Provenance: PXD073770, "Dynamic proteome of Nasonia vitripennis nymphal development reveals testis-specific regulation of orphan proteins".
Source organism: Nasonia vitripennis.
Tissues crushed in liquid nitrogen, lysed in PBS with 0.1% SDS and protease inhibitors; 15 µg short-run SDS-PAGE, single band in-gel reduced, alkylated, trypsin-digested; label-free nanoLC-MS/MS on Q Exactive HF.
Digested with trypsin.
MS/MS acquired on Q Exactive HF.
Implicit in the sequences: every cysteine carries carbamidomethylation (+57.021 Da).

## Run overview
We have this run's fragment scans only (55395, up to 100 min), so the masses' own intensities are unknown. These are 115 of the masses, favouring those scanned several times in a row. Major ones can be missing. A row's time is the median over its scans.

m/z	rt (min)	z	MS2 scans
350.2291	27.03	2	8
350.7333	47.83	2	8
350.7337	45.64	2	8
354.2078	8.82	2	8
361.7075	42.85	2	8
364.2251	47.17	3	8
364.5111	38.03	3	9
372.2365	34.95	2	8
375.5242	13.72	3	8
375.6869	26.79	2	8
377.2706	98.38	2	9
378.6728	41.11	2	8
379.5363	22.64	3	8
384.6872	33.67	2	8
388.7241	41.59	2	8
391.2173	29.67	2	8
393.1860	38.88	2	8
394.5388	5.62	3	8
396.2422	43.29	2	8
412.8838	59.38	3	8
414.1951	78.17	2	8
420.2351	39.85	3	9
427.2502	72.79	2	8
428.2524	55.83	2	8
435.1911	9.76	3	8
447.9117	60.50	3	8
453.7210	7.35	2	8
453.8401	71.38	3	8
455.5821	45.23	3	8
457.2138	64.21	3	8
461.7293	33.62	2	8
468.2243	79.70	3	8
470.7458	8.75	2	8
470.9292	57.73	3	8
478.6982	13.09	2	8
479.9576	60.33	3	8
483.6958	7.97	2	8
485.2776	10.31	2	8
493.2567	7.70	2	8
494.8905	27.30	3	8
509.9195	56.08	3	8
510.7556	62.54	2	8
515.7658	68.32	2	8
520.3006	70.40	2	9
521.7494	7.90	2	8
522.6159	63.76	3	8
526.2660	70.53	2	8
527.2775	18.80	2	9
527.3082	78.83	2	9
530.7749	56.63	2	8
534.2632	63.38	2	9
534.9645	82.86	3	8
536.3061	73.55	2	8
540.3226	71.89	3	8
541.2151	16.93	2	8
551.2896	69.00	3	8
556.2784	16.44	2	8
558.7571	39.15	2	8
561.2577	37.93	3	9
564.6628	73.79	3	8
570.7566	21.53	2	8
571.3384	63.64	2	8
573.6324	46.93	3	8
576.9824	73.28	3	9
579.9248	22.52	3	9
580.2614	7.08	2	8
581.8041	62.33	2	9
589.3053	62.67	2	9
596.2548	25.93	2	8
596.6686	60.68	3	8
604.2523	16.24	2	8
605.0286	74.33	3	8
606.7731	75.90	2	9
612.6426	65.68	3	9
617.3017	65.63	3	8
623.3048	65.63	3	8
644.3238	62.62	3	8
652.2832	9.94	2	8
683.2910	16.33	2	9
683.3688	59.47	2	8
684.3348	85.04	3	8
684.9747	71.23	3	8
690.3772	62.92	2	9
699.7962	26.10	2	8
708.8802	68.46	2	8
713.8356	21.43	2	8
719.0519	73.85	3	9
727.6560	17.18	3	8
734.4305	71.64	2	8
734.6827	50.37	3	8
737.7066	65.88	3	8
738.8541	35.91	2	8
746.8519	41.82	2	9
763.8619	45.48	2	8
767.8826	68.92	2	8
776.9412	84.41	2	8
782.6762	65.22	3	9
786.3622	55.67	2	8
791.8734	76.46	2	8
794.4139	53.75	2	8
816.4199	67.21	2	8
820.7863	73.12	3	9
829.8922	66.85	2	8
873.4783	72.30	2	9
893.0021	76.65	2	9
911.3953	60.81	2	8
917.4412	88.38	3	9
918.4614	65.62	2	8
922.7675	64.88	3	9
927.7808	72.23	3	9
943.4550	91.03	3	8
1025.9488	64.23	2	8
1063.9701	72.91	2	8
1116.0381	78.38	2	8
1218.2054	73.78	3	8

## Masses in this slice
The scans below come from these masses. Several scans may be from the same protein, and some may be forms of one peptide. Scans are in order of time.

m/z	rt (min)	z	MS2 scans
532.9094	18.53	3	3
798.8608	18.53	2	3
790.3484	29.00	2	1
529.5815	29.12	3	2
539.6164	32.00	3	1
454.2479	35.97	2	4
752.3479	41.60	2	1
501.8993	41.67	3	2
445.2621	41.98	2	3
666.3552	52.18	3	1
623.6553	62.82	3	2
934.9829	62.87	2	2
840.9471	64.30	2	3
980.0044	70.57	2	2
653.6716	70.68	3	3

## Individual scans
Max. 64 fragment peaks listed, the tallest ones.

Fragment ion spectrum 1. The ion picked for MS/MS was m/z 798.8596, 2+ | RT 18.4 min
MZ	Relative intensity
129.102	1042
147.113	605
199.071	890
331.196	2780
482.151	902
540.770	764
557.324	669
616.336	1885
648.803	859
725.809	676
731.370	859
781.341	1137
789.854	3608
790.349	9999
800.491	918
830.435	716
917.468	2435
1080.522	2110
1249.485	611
Hits:
1) QGDSEYSVDREPSK - high, 99%
Interpreted peaks: {"y1 +K": 147.11, "y3 +PS": 331.20, "y5 +RE": 616.34, "y6 +D": 731.37, "y7 +V": 830.44, "y8 +S": 917.47, "y9 +Y": 1080.52, "y9²⁺": 540.77, "y11²⁺ +SE": 648.80, "b13²⁺": 725.81, "y1-H2O": 129.10, "b11-NH3": 1249.49, "precursor-H2O²⁺": 789.85, "precursor-NH3²⁺": 790.35}

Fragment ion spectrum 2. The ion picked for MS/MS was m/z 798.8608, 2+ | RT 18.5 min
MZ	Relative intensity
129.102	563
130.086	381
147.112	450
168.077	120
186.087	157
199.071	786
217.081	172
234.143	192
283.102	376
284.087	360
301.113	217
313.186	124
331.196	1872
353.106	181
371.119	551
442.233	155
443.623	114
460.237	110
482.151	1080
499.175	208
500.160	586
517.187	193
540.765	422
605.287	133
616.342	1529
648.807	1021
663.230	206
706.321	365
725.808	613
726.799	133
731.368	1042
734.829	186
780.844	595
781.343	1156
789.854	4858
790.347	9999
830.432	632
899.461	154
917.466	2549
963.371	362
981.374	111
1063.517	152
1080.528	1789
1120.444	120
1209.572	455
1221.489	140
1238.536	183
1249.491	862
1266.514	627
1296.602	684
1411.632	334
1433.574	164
Same precursor as scan 1 and at about the same time. Recurring here: scan 1's y3, y5, y6, y7, y8, y9, y9²⁺ and y11²⁺.
Hits:
1) QGDSEYSVDREPSK - high, 99%
Interpreted peaks: {"y1 +K": 147.11, "y2 +S": 234.14, "y3 +P": 331.20, "y4 +E": 460.24, "y5 +R": 616.34, "y6 +D": 731.37, "y7 +V": 830.43, "y8 +S": 917.47, "y9 +Y": 1080.53, "y9²⁺": 540.77, "y10 +E": 1209.57, "y10²⁺": 605.29, "y11 +S": 1296.60, "y11²⁺": 648.81, "y12 +D": 1411.63, "y12²⁺": 706.32, "y13²⁺ +G": 734.83, "b2 +QG": 186.09, "b3 +D": 301.11, "b5 +SE": 517.19, "b9": 981.37, "b11 +RE": 1266.51, "b13²⁺ +PS": 725.81, "y1-H2O": 129.10, "y1-NH3": 130.09, "y3-H2O": 313.19, "y4-H2O": 442.23, "y8-H2O": 899.46, "b2-H2O": 168.08, "b3-H2O": 283.10, "b3-NH3": 284.09, "b4-NH3": 371.12, "b5-H2O": 499.18, "b5-NH3": 500.16, "b6-NH3": 663.23, "b9-H2O": 963.37, "b10-NH3": 1120.44, "b11-NH3": 1249.49, "b13-NH3": 1433.57, "precursor-H2O²⁺": 789.85, "precursor-NH3²⁺": 790.35, "int SE-H2O": 199.07, "int SE": 217.08}

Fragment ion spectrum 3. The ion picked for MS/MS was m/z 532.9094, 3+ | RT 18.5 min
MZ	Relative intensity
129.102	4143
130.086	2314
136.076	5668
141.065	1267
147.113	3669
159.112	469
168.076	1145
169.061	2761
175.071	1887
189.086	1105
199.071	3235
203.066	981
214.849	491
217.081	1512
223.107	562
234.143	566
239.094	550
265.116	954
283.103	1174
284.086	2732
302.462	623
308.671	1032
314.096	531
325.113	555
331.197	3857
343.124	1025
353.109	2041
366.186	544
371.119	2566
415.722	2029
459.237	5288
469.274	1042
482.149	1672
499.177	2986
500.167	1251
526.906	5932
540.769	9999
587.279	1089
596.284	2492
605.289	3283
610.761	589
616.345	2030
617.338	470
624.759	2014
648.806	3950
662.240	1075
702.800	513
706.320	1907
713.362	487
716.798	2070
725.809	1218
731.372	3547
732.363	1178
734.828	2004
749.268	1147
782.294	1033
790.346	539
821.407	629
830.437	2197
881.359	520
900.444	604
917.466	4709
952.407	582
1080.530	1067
The same neutral mass as scan 2, in a different charge state and at about the same time. Shared peaks include scan 2's y7, y8, y9, y9²⁺, y10²⁺, y11²⁺, y12²⁺ and y13²⁺.
Hits:
1) QGDSEYSVDREPSK - high, 99%
Interpreted peaks: {"y1 +K": 147.11, "y2 +S": 234.14, "y3 +P": 331.20, "y5 +RE": 616.35, "y5²⁺": 308.67, "y6 +D": 731.37, "y6²⁺": 366.19, "y7 +V": 830.44, "y7²⁺": 415.72, "y8 +S": 917.47, "y8²⁺": 459.24, "y9 +Y": 1080.53, "y9²⁺": 540.77, "y10²⁺ +E": 605.29, "y11²⁺ +S": 648.81, "y12²⁺ +D": 706.32, "y13²⁺ +G": 734.83, "b13²⁺": 725.81, "y1-H2O": 129.10, "y1-NH3": 130.09, "y6-H2O": 713.36, "y8-NH3": 900.44, "y10-H2O²⁺": 596.28, "b2-H2O": 168.08, "b2-NH3": 169.06, "b3-H2O": 283.10, "b3-NH3": 284.09, "b4-NH3": 371.12, "b5-H2O": 499.18, "b5-NH3": 500.17, "b6-H2O": 662.24, "b7-H2O": 749.27, "b11-H2O²⁺": 624.76, "b13-H2O²⁺": 716.80, "precursor-H2O³⁺": 526.91, "int DS-CO": 175.07, "int SE-CO": 189.09, "int SE-H2O": 199.07, "int DS": 203.07, "int SE": 217.08, "Y immonium": 136.08}

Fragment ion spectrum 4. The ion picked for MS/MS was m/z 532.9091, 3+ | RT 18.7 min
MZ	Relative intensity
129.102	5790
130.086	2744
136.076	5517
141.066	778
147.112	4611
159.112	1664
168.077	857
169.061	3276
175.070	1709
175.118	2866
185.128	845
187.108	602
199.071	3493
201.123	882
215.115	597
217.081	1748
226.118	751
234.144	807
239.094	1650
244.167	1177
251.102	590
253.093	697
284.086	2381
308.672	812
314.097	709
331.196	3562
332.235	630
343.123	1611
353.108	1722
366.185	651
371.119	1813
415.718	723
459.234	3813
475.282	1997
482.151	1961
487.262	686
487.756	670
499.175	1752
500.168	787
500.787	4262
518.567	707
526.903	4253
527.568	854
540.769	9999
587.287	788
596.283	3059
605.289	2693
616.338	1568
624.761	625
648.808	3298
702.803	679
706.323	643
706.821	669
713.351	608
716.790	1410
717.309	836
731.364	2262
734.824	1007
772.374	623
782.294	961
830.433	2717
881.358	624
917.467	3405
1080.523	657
The same neutral mass as scan 1, at another charge and at about the same time. Shared peaks include that scan's y3, y5, y6, y7, y8, y9, y9²⁺ and y11²⁺.
Hits:
1) QGDSEYSVDREPSK - high, 99%
Interpreted peaks: {"y1 +K": 147.11, "y2 +S": 234.14, "y3 +P": 331.20, "y5 +RE": 616.34, "y5²⁺": 308.67, "y6 +D": 731.36, "y6²⁺": 366.19, "y7 +V": 830.43, "y7²⁺": 415.72, "y8 +S": 917.47, "y8²⁺": 459.23, "y9 +Y": 1080.52, "y9²⁺": 540.77, "y10²⁺ +E": 605.29, "y11²⁺ +S": 648.81, "y12²⁺ +D": 706.32, "y13²⁺ +G": 734.82, "y1-H2O": 129.10, "y1-NH3": 130.09, "y6-H2O": 713.35, "y10-H2O²⁺": 596.28, "b2-H2O": 168.08, "b2-NH3": 169.06, "b3-NH3": 284.09, "b4-NH3": 371.12, "b5-H2O": 499.18, "b5-NH3": 500.17, "b11-H2O²⁺": 624.76, "b13-H2O²⁺": 716.79, "precursor-H2O³⁺": 526.90, "int SV-CO": 159.11, "int SV": 187.11, "int SE-H2O": 199.07, "int SE": 217.08, "int YS": 251.10, "Y immonium": 136.08, "y12²⁺ 13C": 706.82}

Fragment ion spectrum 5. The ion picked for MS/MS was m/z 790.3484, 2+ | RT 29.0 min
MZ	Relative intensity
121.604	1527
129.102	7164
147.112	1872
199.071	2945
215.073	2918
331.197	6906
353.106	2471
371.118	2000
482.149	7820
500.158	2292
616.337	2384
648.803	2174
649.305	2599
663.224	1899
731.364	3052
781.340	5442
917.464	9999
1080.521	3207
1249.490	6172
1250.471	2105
Compared with scan 1, the neutral mass is about 17.02 Da lighter. Recurring here: scan 1's y1, y3, y5, y6, y8, y9 and y11²⁺.
Hits:
1) [Gln->pyro-Glu]-QGDSEYSVDREPSK - high, 99%
Interpreted peaks: {"y1 +K": 147.11, "y3 +PS": 331.20, "y5 +RE": 616.34, "y6 +D": 731.36, "y8 +SV": 917.46, "y9 +Y": 1080.52, "y11²⁺ +SE": 648.80, "b4": 371.12, "b5 +E": 500.16, "b6 +Y": 663.22, "b11": 1249.49, "y1-H2O": 129.10, "b4-H2O": 353.11, "b5-H2O": 482.15, "precursor-H2O²⁺": 781.34, "y11²⁺ 13C": 649.31}

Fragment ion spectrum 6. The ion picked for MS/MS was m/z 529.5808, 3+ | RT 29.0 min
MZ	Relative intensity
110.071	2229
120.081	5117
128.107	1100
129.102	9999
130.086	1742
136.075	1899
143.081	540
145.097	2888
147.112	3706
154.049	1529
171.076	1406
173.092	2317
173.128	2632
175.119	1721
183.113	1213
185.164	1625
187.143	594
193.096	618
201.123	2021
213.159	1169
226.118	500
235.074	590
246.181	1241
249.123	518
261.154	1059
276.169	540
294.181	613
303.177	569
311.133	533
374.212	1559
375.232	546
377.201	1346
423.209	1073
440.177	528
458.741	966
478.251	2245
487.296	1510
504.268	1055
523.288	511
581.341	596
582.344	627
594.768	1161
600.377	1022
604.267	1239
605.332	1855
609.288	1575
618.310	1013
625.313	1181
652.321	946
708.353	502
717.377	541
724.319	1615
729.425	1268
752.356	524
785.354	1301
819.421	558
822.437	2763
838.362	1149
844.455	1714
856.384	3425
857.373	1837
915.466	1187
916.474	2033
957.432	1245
Hits:
1) FKTLDSGNDMTTEK - fairly high, 90%
Interpreted peaks: {"y1 +K": 147.11, "y3 +TE": 377.20, "y4 +T": 478.25, "y5 +M": 609.29, "y6 +D": 724.32, "y7 +N": 838.36, "b2 +FK": 276.17, "b5 +TLD": 605.33, "y1-H2O": 129.10, "y1-NH3": 130.09, "b8-H2O²⁺": 423.21, "F immonium": 120.08}

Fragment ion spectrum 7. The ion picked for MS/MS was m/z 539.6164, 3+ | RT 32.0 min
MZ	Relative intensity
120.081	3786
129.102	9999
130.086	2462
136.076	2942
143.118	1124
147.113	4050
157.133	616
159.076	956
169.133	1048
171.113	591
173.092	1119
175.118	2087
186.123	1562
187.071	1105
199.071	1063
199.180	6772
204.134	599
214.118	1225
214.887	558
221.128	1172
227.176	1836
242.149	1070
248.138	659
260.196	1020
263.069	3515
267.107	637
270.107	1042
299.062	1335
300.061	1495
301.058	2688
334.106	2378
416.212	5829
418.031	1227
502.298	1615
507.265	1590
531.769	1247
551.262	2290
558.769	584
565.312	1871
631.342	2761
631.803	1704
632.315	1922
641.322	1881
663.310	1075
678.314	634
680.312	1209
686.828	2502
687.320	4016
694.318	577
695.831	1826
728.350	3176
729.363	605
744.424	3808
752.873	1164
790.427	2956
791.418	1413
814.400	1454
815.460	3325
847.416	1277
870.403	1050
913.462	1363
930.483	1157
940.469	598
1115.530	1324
Hits:
1) IIQFSDGKSPQPGDK - high, 99%
Interpreted peaks: {"y1 +K": 147.11, "y4 +PGD": 416.21, "y6 +PQ": 641.32, "y7 +S": 728.35, "y9 +GK": 913.46, "y11 +SD": 1115.53, "y12²⁺ +F": 631.80, "y13²⁺ +Q": 695.83, "b2 +II": 227.18, "b4 +QF": 502.30, "y1-H2O": 129.10, "y1-NH3": 130.09, "y13-H2O²⁺": 686.83, "y13-NH3²⁺": 687.32, "a2": 199.18, "int PGD": 270.11, "F immonium": 120.08}

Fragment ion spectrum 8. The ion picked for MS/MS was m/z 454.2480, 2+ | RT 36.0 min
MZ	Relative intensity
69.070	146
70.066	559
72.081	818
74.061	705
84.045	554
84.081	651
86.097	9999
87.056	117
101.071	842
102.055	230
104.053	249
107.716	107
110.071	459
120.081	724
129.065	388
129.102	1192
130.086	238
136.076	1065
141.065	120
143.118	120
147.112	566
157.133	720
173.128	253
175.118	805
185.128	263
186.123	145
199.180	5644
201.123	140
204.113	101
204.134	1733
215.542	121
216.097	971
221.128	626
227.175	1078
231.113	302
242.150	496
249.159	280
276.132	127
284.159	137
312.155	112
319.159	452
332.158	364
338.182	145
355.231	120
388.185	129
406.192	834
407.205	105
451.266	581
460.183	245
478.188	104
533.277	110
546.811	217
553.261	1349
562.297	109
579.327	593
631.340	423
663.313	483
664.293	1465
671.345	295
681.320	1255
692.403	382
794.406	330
Compared with scan 7, this peptide measures about 709.35 Da lighter. Recurring here: that scan's b2 and y1. Moved by the same mass: that scan's y11 to 406.19 (y4 here).
Hits:
1) IIQFSDGK - high, 99%
Interpreted peaks: {"y1 +K": 147.11, "y2 +G": 204.13, "y3 +D": 319.16, "y4 +S": 406.19, "y5 +F": 553.26, "y6 +Q": 681.32, "y7 +I": 794.41, "b2 +II": 227.18, "b3 +Q": 355.23, "y1-H2O": 129.10, "y1-NH3": 130.09, "y2-H2O": 186.12, "y4-H2O": 388.19, "y6-H2O": 663.31, "y6-NH3": 664.29, "y6-H2O²⁺": 332.16, "a2": 199.18, "int IQ": 242.15, "int QF": 276.13, "int QFSD": 478.19, "Q-NH3 immonium": 84.05, "K-NH3 immonium": 84.08, "L/I immonium": 86.10, "Q immonium": 101.07, "F immonium": 120.08}

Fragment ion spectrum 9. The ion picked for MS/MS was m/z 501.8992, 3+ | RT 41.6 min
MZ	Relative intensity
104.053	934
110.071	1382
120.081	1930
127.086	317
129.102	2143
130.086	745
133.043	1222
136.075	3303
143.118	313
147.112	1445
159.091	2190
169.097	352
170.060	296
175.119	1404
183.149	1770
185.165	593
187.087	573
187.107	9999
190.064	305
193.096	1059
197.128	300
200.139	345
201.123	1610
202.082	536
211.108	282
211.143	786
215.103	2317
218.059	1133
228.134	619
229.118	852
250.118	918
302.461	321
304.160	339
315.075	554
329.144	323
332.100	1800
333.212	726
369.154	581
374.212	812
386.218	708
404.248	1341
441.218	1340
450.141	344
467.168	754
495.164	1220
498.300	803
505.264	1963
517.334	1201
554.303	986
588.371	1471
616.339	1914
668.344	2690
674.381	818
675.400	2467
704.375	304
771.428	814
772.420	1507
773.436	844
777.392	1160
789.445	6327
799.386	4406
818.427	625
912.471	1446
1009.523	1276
Hits:
1) CGNYPIMNLHER - high, 99%
Interpreted peaks: {"y1 +R": 175.12, "y2 +E": 304.16, "y3 +H": 441.22, "y4 +L": 554.30, "y5 +N": 668.34, "y6 +M": 799.39, "y7 +I": 912.47, "y8 +P": 1009.52, "y8²⁺": 505.26, "b2 +CG": 218.06, "b3 +N": 332.10, "b4 +Y": 495.16, "b3-NH3": 315.08, "a1": 133.04, "a2": 190.06, "a4": 467.17, "M immonium": 104.05, "H immonium": 110.07, "Y immonium": 136.08}
Looks chimeric with: DVNSAIASVK/2 at m/z 502.27, with y1 147.11, b2 215.10, b3 329.14, y3 333.21, y4 404.25, y5 517.33, y6 588.37, y7 675.40, y8 789.45

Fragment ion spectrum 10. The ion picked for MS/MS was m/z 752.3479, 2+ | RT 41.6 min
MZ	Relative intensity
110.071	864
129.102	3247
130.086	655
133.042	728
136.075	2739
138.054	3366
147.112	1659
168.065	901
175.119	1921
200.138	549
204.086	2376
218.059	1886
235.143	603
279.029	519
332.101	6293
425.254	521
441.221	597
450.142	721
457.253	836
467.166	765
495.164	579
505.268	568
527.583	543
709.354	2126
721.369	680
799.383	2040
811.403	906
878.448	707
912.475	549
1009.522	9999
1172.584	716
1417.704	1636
The same neutral mass as scan 9, in a different charge state and at about the same time. Recurring here: scan 9's b3, b4, y1, y3, y6, y7, y8 and y8²⁺.
Hits:
1) CGNYPIMNLHER - high, 99%
Interpreted peaks: {"y1 +R": 175.12, "y3 +HE": 441.22, "y6 +MNL": 799.38, "y7 +I": 912.48, "y8 +P": 1009.52, "y8²⁺": 505.27, "y9 +Y": 1172.58, "b2 +CG": 218.06, "b3 +N": 332.10, "b4 +Y": 495.16, "a1": 133.04, "H immonium": 110.07, "Y immonium": 136.08}

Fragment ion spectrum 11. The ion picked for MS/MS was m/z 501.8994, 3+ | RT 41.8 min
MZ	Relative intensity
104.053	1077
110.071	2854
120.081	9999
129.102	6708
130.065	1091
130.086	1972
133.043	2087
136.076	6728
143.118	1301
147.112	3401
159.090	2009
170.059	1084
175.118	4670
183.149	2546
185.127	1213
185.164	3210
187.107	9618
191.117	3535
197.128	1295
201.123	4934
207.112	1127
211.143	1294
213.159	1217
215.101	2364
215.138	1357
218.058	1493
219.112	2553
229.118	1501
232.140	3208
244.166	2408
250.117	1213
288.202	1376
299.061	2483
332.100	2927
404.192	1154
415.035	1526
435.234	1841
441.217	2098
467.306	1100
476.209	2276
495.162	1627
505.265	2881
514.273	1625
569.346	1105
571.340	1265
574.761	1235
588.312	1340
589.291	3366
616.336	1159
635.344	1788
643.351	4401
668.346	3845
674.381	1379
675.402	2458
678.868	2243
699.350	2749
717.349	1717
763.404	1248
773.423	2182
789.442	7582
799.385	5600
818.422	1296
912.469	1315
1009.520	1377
The same precursor as scan 9 and at about the same time. Recurring here: that scan's b4, y1, y3, y5, y6, y7, y8 and y8²⁺.
Hits:
1) CGNYPIMNLHER - high, 99%
Interpreted peaks: {"y1 +R": 175.12, "y3 +HE": 441.22, "y5 +NL": 668.35, "y6 +M": 799.39, "y7 +I": 912.47, "y8 +P": 1009.52, "y8²⁺": 505.27, "b2 +CG": 218.06, "b3 +N": 332.10, "b4 +Y": 495.16, "a1": 133.04, "M immonium": 104.05, "H immonium": 110.07, "Y immonium": 136.08}

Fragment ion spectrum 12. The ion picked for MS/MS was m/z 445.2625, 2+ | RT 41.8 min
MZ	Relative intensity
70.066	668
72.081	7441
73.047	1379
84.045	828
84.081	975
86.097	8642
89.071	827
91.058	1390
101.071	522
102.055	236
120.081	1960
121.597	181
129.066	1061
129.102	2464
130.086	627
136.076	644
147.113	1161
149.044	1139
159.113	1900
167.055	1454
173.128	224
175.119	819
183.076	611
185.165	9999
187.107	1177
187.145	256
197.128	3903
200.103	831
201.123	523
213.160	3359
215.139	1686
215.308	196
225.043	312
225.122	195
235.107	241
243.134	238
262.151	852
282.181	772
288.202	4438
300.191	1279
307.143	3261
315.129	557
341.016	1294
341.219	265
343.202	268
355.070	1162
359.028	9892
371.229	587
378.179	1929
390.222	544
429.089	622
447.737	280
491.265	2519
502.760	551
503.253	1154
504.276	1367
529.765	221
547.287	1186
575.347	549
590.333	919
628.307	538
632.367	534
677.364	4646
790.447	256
Hits:
1) VLSVLACK - high, 99%
Interpreted peaks: {"y1 +K": 147.11, "y2 +C": 307.14, "y3 +A": 378.18, "y4 +L": 491.27, "y5 +V": 590.33, "y6 +S": 677.36, "y7 +L": 790.45, "b2 +VL": 213.16, "b3 +S": 300.19, "y1-H2O": 129.10, "y1-NH3": 130.09, "b3-H2O": 282.18, "a2": 185.17, "int SV-CO": 159.11, "int LS-CO": 173.13, "int SV": 187.11, "int LS": 201.12, "int SVLA": 371.23, "V immonium": 72.08, "K-NH3 immonium": 84.08, "L/I immonium": 86.10}

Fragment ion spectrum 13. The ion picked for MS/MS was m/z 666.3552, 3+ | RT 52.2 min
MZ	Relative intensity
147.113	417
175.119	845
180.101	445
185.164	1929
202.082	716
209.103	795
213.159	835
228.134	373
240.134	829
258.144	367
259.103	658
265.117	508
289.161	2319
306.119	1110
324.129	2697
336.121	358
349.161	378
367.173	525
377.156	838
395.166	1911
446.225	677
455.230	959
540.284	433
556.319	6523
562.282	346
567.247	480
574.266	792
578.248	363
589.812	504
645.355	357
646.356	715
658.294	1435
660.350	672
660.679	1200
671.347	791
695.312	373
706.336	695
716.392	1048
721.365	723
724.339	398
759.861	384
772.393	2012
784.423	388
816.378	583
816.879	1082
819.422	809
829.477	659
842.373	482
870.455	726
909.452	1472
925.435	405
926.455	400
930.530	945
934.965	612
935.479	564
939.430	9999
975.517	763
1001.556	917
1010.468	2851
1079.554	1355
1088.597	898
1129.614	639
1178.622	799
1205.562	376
Hits:
1) KEGDYLIVGLHTDPAVNR - high, 99%
Interpreted peaks: {"y1 +R": 175.12, "y2 +N": 289.16, "y5 +PAV": 556.32, "y6 +D": 671.35, "y7 +T": 772.39, "y8 +H": 909.45, "y8²⁺": 455.23, "y10 +GL": 1079.55, "y10²⁺": 540.28, "y11 +V": 1178.62, "y11²⁺": 589.81, "y12²⁺ +I": 646.36, "y14²⁺ +YL": 784.42, "y16²⁺ +GD": 870.46, "y17²⁺ +E": 934.97, "b2 +KE": 258.14, "b6": 706.34, "b7 +I": 819.42, "b9 +VG": 975.52, "b10 +L": 1088.60, "b13²⁺ +HTD": 721.37, "y8-H2O²⁺": 446.23, "y17-NH3²⁺": 926.46, "b2-H2O": 240.13, "precursor-H2O³⁺": 660.35, "precursor-NH3³⁺": 660.68, "int IV-CO": 185.16, "int IV": 213.16, "int GDY": 336.12}

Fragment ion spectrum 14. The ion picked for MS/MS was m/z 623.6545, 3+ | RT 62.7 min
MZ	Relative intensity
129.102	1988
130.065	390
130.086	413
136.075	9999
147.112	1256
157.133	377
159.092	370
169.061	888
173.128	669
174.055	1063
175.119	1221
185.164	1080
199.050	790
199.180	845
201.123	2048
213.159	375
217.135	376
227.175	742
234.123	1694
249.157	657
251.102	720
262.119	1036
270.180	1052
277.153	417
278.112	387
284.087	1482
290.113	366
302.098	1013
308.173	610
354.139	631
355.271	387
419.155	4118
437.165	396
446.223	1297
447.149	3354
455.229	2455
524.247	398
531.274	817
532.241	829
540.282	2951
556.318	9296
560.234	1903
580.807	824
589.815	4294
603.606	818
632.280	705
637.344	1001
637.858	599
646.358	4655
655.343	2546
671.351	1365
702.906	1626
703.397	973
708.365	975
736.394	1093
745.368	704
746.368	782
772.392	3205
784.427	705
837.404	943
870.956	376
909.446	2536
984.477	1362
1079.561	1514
Against scan 13, this peptide measures about 128.10 Da lighter. Recurring here: scan 13's y7, y8, y8²⁺, y10, y10²⁺, y11²⁺, y12²⁺ and y14²⁺.
Hits:
1) EGDYLIVGLHTDPAVNR - high, 99%
Interpreted peaks: {"y1 +R": 175.12, "y5": 556.32, "y6 +D": 671.35, "y7 +T": 772.39, "y8 +H": 909.45, "y8²⁺": 455.23, "y10 +GL": 1079.56, "y10²⁺": 540.28, "y11²⁺ +V": 589.82, "y12²⁺ +I": 646.36, "y13²⁺ +L": 702.91, "y14²⁺ +Y": 784.43, "b3 +EGD": 302.10, "y8-H2O²⁺": 446.22, "y10-H2O²⁺": 531.27, "y11-H2O²⁺": 580.81, "b2-H2O": 169.06, "b3-H2O": 284.09, "b4-H2O": 447.15, "b5-H2O": 560.23, "int IV-CO": 185.16, "int LI-CO": 199.18, "int IV": 213.16, "int LI": 227.18, "int YL-CO": 249.16, "int IVG": 270.18, "int YL": 277.15, "int GLH": 308.17, "int HTD": 354.14, "Y immonium": 136.08}

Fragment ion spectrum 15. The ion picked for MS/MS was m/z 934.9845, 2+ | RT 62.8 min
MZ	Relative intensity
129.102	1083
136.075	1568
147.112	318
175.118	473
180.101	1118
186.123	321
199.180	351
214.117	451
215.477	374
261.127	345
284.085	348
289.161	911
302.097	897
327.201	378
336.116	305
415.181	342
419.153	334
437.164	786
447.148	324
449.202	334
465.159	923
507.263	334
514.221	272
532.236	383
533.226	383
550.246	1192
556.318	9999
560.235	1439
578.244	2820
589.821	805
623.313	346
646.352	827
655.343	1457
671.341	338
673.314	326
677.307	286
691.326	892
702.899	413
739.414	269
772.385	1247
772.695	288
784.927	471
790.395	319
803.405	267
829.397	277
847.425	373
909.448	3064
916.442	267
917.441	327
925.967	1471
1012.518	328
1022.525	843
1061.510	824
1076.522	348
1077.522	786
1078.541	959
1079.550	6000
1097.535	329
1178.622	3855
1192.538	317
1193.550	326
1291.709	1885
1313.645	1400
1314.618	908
The same neutral mass as scan 14, in a different charge state and at about the same time. The peaks in common include scan 14's y5, y6, y7, y8, y10, y11²⁺, y12²⁺ and y13²⁺.
Hits:
1) EGDYLIVGLHTDPAVNR - fairly high, 90%
Interpreted peaks: {"y1 +R": 175.12, "y2 +N": 289.16, "y5 +PAV": 556.32, "y6 +D": 671.34, "y7 +T": 772.39, "y8 +H": 909.45, "y9 +L": 1022.53, "y10 +G": 1079.55, "y11 +V": 1178.62, "y11²⁺": 589.82, "y12 +I": 1291.71, "y12²⁺": 646.35, "y13²⁺ +L": 702.90, "b3 +EGD": 302.10, "b4 +Y": 465.16, "b5 +L": 578.24, "b6 +I": 691.33, "b7 +V": 790.40, "b8 +G": 847.43, "b12": 1313.65, "b3-H2O": 284.09, "b4-H2O": 447.15, "b5-H2O": 560.24, "b6-H2O": 673.31, "b8-H2O": 829.40, "a4": 437.16, "a5": 550.25, "precursor-H2O²⁺": 925.97, "int VN-CO": 186.12, "int VN": 214.12, "int GDY": 336.12, "int GDYL": 449.20, "Y immonium": 136.08}

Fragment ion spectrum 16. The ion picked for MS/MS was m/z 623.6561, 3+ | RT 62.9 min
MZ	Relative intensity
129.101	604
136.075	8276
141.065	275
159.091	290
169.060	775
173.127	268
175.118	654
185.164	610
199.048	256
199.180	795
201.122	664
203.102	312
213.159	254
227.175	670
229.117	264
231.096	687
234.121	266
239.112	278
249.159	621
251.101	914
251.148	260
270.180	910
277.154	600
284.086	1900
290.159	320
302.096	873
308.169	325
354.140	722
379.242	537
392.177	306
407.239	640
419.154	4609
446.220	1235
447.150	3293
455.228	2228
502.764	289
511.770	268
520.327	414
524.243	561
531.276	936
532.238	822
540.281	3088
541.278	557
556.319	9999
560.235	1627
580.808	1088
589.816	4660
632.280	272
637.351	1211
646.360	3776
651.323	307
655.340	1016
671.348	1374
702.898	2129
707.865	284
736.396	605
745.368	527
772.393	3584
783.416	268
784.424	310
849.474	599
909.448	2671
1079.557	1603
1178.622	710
The same precursor as scan 14 and at about the same time. The peaks in common include scan 14's y8, y8²⁺, y10, y10²⁺, y11²⁺, y12²⁺, y13²⁺ and y14²⁺.
Hits:
1) EGDYLIVGLHTDPAVNR - high, 99%
Interpreted peaks: {"y1 +R": 175.12, "y5": 556.32, "y6 +D": 671.35, "y7 +T": 772.39, "y8 +H": 909.45, "y8²⁺": 455.23, "y9²⁺ +L": 511.77, "y10 +G": 1079.56, "y10²⁺": 540.28, "y11 +V": 1178.62, "y11²⁺": 589.82, "y12²⁺ +I": 646.36, "y13²⁺ +L": 702.90, "y14²⁺ +Y": 784.42, "b3 +EGD": 302.10, "y8-H2O²⁺": 446.22, "y9-H2O²⁺": 502.76, "y10-H2O²⁺": 531.28, "y11-H2O²⁺": 580.81, "y12-H2O²⁺": 637.35, "b2-H2O": 169.06, "b3-H2O": 284.09, "b4-H2O": 447.15, "b5-H2O": 560.24, "int IV-CO": 185.16, "int LI-CO": 199.18, "int IV": 213.16, "int LI": 227.18, "int HT": 239.11, "int YL-CO": 249.16, "int LH": 251.15, "int IVG": 270.18, "int YL": 277.15, "int GLH": 308.17, "int HTD": 354.14, "int DYL": 392.18, "int VGLH": 407.24, "Y immonium": 136.08}

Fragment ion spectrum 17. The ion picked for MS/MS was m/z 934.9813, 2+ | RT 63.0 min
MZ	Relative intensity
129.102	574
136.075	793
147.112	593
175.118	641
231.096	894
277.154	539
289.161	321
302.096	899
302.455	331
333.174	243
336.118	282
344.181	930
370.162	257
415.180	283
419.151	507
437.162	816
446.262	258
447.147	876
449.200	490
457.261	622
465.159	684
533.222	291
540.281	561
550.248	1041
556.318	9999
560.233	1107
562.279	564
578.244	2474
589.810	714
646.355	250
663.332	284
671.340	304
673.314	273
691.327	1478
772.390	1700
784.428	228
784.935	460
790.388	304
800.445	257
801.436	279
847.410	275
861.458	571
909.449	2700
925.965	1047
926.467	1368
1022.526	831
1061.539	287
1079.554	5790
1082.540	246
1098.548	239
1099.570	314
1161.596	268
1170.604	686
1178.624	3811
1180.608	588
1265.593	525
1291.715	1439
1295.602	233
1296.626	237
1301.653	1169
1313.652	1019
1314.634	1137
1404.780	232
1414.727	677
The same neutral mass as scan 16, at another charge and at about the same time. The peaks in common include that scan's y7, y8, y10, y10²⁺, y11, y11²⁺, y12²⁺ and y14²⁺.
Hits:
1) EGDYLIVGLHTDPAVNR - high, 99%
Interpreted peaks: {"y1 +R": 175.12, "y2 +N": 289.16, "y5 +PAV": 556.32, "y6 +D": 671.34, "y7 +T": 772.39, "y8 +H": 909.45, "y9 +L": 1022.53, "y10 +G": 1079.55, "y10²⁺": 540.28, "y11 +V": 1178.62, "y11²⁺": 589.81, "y12 +I": 1291.72, "y12²⁺": 646.36, "y13 +L": 1404.78, "y14²⁺ +Y": 784.43, "b3 +EGD": 302.10, "b4 +Y": 465.16, "b5 +L": 578.24, "b6 +I": 691.33, "b7 +V": 790.39, "b8 +G": 847.41, "b12": 1313.65, "y10-H2O": 1061.54, "y11-NH3": 1161.60, "y16-H2O²⁺": 861.46, "b4-H2O": 447.15, "b5-H2O": 560.23, "b6-H2O": 673.31, "b11-H2O": 1180.61, "b12-H2O": 1295.60, "a4": 437.16, "a5": 550.25, "a6": 663.33, "precursor-H2O²⁺": 925.97, "precursor-NH3²⁺": 926.47, "int YL": 277.15, "int GDY": 336.12, "int GDYL": 449.20, "Y immonium": 136.08}

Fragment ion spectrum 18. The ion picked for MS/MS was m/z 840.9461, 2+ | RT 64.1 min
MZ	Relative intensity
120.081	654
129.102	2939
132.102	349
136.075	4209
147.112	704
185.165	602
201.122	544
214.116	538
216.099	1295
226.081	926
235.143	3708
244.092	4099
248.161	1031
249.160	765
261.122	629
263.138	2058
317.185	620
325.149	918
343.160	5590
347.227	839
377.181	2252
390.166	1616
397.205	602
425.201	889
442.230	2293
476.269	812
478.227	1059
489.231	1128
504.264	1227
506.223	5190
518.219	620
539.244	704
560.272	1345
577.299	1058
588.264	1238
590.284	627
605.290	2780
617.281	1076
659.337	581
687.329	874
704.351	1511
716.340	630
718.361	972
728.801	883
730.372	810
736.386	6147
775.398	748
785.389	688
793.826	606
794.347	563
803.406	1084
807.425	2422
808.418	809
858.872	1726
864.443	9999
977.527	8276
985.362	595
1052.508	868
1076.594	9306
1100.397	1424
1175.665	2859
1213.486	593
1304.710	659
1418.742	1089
Hits:
1) YVNEVVIGAPYEVTK - high, 99%
Interpreted peaks: {"y1 +K": 147.11, "y2 +T": 248.16, "y3 +V": 347.23, "y4 +E": 476.27, "y6 +PY": 736.39, "y7 +A": 807.43, "y8 +G": 864.44, "y9 +I": 977.53, "y10 +V": 1076.59, "y11 +V": 1175.67, "y12 +E": 1304.71, "y13 +N": 1418.74, "b2 +YV": 263.14, "b3 +N": 377.18, "b4 +E": 506.22, "b5 +V": 605.29, "y1-H2O": 129.10, "b5-NH3": 588.26, "b6-NH3": 687.33, "a2": 235.14, "a4": 478.23, "a5": 577.30, "int VT": 201.12, "int VN": 214.12, "int NE-CO": 216.10, "int NE-H2O": 226.08, "int NE": 244.09, "int PY": 261.12, "int VNE-H2O": 325.15, "int VNE": 343.16, "int PYE": 390.17, "int VNEV": 442.23, "int PYEV": 489.23, "int PYEVT": 590.28, "Y immonium": 136.08}

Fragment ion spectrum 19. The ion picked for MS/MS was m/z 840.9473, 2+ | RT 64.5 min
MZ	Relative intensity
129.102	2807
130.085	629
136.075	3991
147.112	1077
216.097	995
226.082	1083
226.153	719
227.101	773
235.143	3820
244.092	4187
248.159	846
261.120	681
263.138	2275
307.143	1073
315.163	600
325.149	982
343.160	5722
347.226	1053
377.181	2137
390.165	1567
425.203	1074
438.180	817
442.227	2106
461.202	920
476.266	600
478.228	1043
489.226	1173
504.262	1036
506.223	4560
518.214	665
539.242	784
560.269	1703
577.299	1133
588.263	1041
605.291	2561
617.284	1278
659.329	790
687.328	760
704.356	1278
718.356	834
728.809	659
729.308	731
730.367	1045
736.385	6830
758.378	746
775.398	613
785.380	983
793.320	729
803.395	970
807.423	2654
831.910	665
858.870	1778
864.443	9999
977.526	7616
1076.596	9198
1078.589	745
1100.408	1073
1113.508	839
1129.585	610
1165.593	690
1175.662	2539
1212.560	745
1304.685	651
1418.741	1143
Same precursor as scan 18 and at about the same time. Recurring here: scan 18's y4, y6, y7, y8, y9, y10, y11 and y13.
Hits:
1) YVNEVVIGAPYEVTK - high, 99%
Interpreted peaks: {"y1 +K": 147.11, "y2 +T": 248.16, "y3 +V": 347.23, "y4 +E": 476.27, "y6 +PY": 736.39, "y7 +A": 807.42, "y8 +G": 864.44, "y9 +I": 977.53, "y10 +V": 1076.60, "y11 +V": 1175.66, "y13 +NE": 1418.74, "b2 +YV": 263.14, "b3 +N": 377.18, "b4 +E": 506.22, "b5 +V": 605.29, "b6 +V": 704.36, "y1-H2O": 129.10, "y1-NH3": 130.09, "b5-NH3": 588.26, "b6-NH3": 687.33, "a2": 235.14, "a4": 478.23, "a5": 577.30, "int NE-CO": 216.10, "int NE-H2O": 226.08, "int NE": 244.09, "int PY": 261.12, "int VNE-H2O": 325.15, "int VNE": 343.16, "int PYE": 390.17, "int VNEV": 442.23, "int APYE": 461.20, "Y immonium": 136.08}

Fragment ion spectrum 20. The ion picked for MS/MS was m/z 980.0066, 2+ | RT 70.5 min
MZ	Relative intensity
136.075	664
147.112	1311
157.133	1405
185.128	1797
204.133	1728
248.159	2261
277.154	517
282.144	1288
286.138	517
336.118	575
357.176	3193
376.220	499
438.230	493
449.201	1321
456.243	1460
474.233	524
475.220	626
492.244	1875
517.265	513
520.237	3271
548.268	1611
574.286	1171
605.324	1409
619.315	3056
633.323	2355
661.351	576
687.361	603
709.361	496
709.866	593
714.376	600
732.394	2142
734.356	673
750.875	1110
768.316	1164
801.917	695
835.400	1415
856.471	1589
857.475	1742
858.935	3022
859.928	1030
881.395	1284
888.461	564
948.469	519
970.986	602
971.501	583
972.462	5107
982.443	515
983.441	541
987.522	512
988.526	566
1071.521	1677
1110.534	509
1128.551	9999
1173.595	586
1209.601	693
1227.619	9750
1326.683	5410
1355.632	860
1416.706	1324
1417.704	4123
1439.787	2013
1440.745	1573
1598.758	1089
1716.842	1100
Hits:
1) ALGDYLVVGVHTDEEITK - high, 99%
Interpreted peaks: {"y1 +K": 147.11, "y2 +T": 248.16, "y6": 734.36, "y7 +T": 835.40, "y8 +H": 972.46, "y9 +V": 1071.52, "y10 +G": 1128.55, "y11 +V": 1227.62, "y12 +V": 1326.68, "y13 +L": 1439.79, "y14²⁺ +Y": 801.92, "b2 +AL": 185.13, "b4 +GD": 357.18, "b5 +Y": 520.24, "b6 +L": 633.32, "b7 +V": 732.39, "b15": 1598.76, "y10-H2O": 1110.53, "y11-H2O": 1209.60, "b7-H2O": 714.38, "a2": 157.13, "a5": 492.24, "a6": 605.32, "precursor-H2O²⁺": 970.99, "precursor-NH3²⁺": 971.50, "int YL": 277.15, "int LGD": 286.14, "int GDY": 336.12, "int YLV": 376.22, "int LGDY": 449.20, "Y immonium": 136.08}

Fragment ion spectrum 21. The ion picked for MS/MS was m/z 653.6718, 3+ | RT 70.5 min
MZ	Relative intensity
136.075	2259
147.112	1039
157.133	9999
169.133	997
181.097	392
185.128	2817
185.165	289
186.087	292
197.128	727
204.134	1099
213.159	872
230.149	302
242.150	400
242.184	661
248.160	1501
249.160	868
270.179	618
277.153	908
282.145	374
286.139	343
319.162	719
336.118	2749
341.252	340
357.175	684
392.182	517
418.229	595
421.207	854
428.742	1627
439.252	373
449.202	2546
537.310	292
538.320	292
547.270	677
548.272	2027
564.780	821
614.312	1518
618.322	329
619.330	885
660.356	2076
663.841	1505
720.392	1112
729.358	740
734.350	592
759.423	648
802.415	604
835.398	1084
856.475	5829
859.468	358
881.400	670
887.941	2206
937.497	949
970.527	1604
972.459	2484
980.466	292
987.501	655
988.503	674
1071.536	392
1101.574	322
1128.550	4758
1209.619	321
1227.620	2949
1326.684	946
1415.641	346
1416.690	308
The same neutral mass as scan 20, in a different charge state and at about the same time. The peaks in common include scan 20's y2, y6, y7, y8, y9, y10, y11 and y12.
Hits:
1) ALGDYLVVGVHTDEEITK - high, 99%
Interpreted peaks: {"y1 +K": 147.11, "y2 +T": 248.16, "y5 +EEI": 619.33, "y6 +D": 734.35, "y7 +T": 835.40, "y8 +H": 972.46, "y9 +V": 1071.54, "y10 +G": 1128.55, "y10²⁺": 564.78, "y11 +V": 1227.62, "y11²⁺": 614.31, "y12 +V": 1326.68, "y12²⁺": 663.84, "y13²⁺ +L": 720.39, "y16²⁺ +GDY": 887.94, "b2 +AL": 185.13, "b3 +G": 242.15, "b4 +D": 357.18, "y2-H2O": 230.15, "y11-H2O": 1209.62, "a2": 157.13, "int LV-CO": 185.17, "int LV": 213.16, "int YL-CO": 249.16, "int YL": 277.15, "int LGD": 286.14, "int GDY": 336.12, "int DYL": 392.18, "int LGDY": 449.20, "Y immonium": 136.08}
Looks chimeric with: IKPTTPFGQMPVLEVDGK/3 at m/z 653.02, with y2 204.13, b2 242.18, y3 319.16, y4 418.23, y5 547.27, y6 660.36, y7 759.42, y8 856.48, b9 970.53, b10 1101.57

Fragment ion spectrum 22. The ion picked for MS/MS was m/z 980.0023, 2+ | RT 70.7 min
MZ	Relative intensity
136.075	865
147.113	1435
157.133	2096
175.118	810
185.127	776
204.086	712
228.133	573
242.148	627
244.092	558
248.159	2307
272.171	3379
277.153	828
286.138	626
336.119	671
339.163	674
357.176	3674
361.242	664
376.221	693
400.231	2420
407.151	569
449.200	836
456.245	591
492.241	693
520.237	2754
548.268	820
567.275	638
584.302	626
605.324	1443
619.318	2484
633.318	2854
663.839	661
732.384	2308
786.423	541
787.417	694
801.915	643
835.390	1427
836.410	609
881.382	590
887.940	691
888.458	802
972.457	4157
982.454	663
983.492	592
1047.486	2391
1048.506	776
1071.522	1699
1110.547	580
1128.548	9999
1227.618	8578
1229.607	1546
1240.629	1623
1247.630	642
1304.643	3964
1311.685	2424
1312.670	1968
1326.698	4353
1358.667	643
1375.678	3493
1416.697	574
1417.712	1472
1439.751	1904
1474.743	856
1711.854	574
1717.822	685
Same neutral mass as scan 21, at another charge and at about the same time. The peaks in common include scan 21's y7, y8, y9, y10, y11, y12, y12²⁺ and y16²⁺.
Hits:
1) ALGDYLVVGVHTDEEITK - fairly high, 90%
Interpreted peaks: {"y1 +K": 147.11, "y2 +T": 248.16, "y3 +I": 361.24, "y5 +EE": 619.32, "y7 +TD": 835.39, "y8 +H": 972.46, "y9 +V": 1071.52, "y10 +G": 1128.55, "y11 +V": 1227.62, "y12 +V": 1326.70, "y12²⁺": 663.84, "y13 +L": 1439.75, "y14²⁺ +Y": 801.92, "y15 +D": 1717.82, "y16²⁺ +G": 887.94, "b2 +AL": 185.13, "b3 +G": 242.15, "b4 +D": 357.18, "b5 +Y": 520.24, "b6 +L": 633.32, "b7 +V": 732.38, "b16": 1711.85, "y10-H2O": 1110.55, "b4-H2O": 339.16, "a2": 157.13, "a5": 492.24, "a6": 605.32, "int YL": 277.15, "int LGD": 286.14, "int GDY": 336.12, "int YLV": 376.22, "int LGDY": 449.20, "Y immonium": 136.08}

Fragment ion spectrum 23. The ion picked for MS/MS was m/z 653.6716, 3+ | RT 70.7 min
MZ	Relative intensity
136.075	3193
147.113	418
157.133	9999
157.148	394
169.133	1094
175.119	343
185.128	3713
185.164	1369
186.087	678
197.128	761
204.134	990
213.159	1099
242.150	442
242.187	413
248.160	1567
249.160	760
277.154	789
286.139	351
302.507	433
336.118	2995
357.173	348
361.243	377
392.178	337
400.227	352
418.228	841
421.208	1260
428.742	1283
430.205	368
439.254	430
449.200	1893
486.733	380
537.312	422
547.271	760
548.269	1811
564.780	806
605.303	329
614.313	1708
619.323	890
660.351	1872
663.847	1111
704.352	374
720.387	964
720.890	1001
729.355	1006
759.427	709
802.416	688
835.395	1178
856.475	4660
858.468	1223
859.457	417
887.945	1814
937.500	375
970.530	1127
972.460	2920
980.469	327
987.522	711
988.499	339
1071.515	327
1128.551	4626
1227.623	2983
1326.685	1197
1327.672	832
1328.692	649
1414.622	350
The same precursor as scan 21 and at about the same time. The peaks in common include scan 21's y10, y10²⁺, y11, y11²⁺, y12, y12²⁺, y13²⁺ and y16²⁺.
Hits:
1) ALGDYLVVGVHTDEEITK - high, 99%
Interpreted peaks: {"y1 +K": 147.11, "y2 +T": 248.16, "y3 +I": 361.24, "y5 +EE": 619.32, "y7 +TD": 835.40, "y8 +H": 972.46, "y8²⁺": 486.73, "y10 +GV": 1128.55, "y10²⁺": 564.78, "y11 +V": 1227.62, "y11²⁺": 614.31, "y12 +V": 1326.69, "y12²⁺": 663.85, "y13²⁺ +L": 720.39, "y16²⁺ +GDY": 887.95, "b2 +AL": 185.13, "b3 +G": 242.15, "b4 +D": 357.17, "y11-H2O²⁺": 605.30, "a2": 157.13, "int LV-CO": 185.16, "int LV": 213.16, "int YL-CO": 249.16, "int YL": 277.15, "int LGD": 286.14, "int GDY": 336.12, "int DYL": 392.18, "int LGDY": 449.20, "Y immonium": 136.08, "y13²⁺ 13C": 720.89}
Looks chimeric with: IKPTTPFGQMPVLEVDGK/3 at m/z 653.02, with y2 204.13, b2 242.19, y4 418.23, y5 547.27, y6 660.35, y7 759.43, y8 856.48, b9 970.53, y9 987.52

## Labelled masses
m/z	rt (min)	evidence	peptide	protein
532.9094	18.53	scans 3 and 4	QGDSEYSVDREPSK	ethanolamine-phosphate cytidylyltransferase (A0A7M7G492)
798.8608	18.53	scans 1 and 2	QGDSEYSVDREPSK	ethanolamine-phosphate cytidylyltransferase (A0A7M7G492)
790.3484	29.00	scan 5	[Gln->pyro-Glu]-QGDSEYSVDREPSK	ethanolamine-phosphate cytidylyltransferase (A0A7M7G492)
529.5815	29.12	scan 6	FKTLDSGNDMTTEK	ethanolamine-phosphate cytidylyltransferase (A0A7M7G492)
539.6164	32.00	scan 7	IIQFSDGKSPQPGDK	ethanolamine-phosphate cytidylyltransferase (A0A7M7G492)
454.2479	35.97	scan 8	IIQFSDGK	ethanolamine-phosphate cytidylyltransferase (A0A7M7G492)
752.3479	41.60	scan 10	CGNYPIMNLHER	ethanolamine-phosphate cytidylyltransferase (A0A7M7G492)
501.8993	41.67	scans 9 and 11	CGNYPIMNLHER	ethanolamine-phosphate cytidylyltransferase (A0A7M7G492)
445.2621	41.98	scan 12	VLSVLACK	ethanolamine-phosphate cytidylyltransferase (A0A7M7G492)
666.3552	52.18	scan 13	KEGDYLIVGLHTDPAVNR	ethanolamine-phosphate cytidylyltransferase (A0A7M7G492)
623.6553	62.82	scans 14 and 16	EGDYLIVGLHTDPAVNR	ethanolamine-phosphate cytidylyltransferase (A0A7M7G492)
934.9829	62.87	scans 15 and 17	EGDYLIVGLHTDPAVNR	ethanolamine-phosphate cytidylyltransferase (A0A7M7G492)
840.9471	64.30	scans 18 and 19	YVNEVVIGAPYEVTK	ethanolamine-phosphate cytidylyltransferase (A0A7M7G492)
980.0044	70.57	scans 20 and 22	ALGDYLVVGVHTDEEITK	ethanolamine-phosphate cytidylyltransferase (A0A7M7G492)
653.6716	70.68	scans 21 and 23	ALGDYLVVGVHTDEEITK	ethanolamine-phosphate cytidylyltransferase (A0A7M7G492)

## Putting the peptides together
- Scans 1, 2, 3, 4, 5, 6, 7, 8, 9, 10, 11, 12, 13, 14, 15, 16, 17, 18, 19, 20, 21, 22 and 23: 10 peptides of ethanolamine-phosphate cytidylyltransferase (100117898, A0A7M7G492). These scans cover residues 32-49, 148-161, 186-200, 224-241, 244-278 and 315-328 of its 364 residues.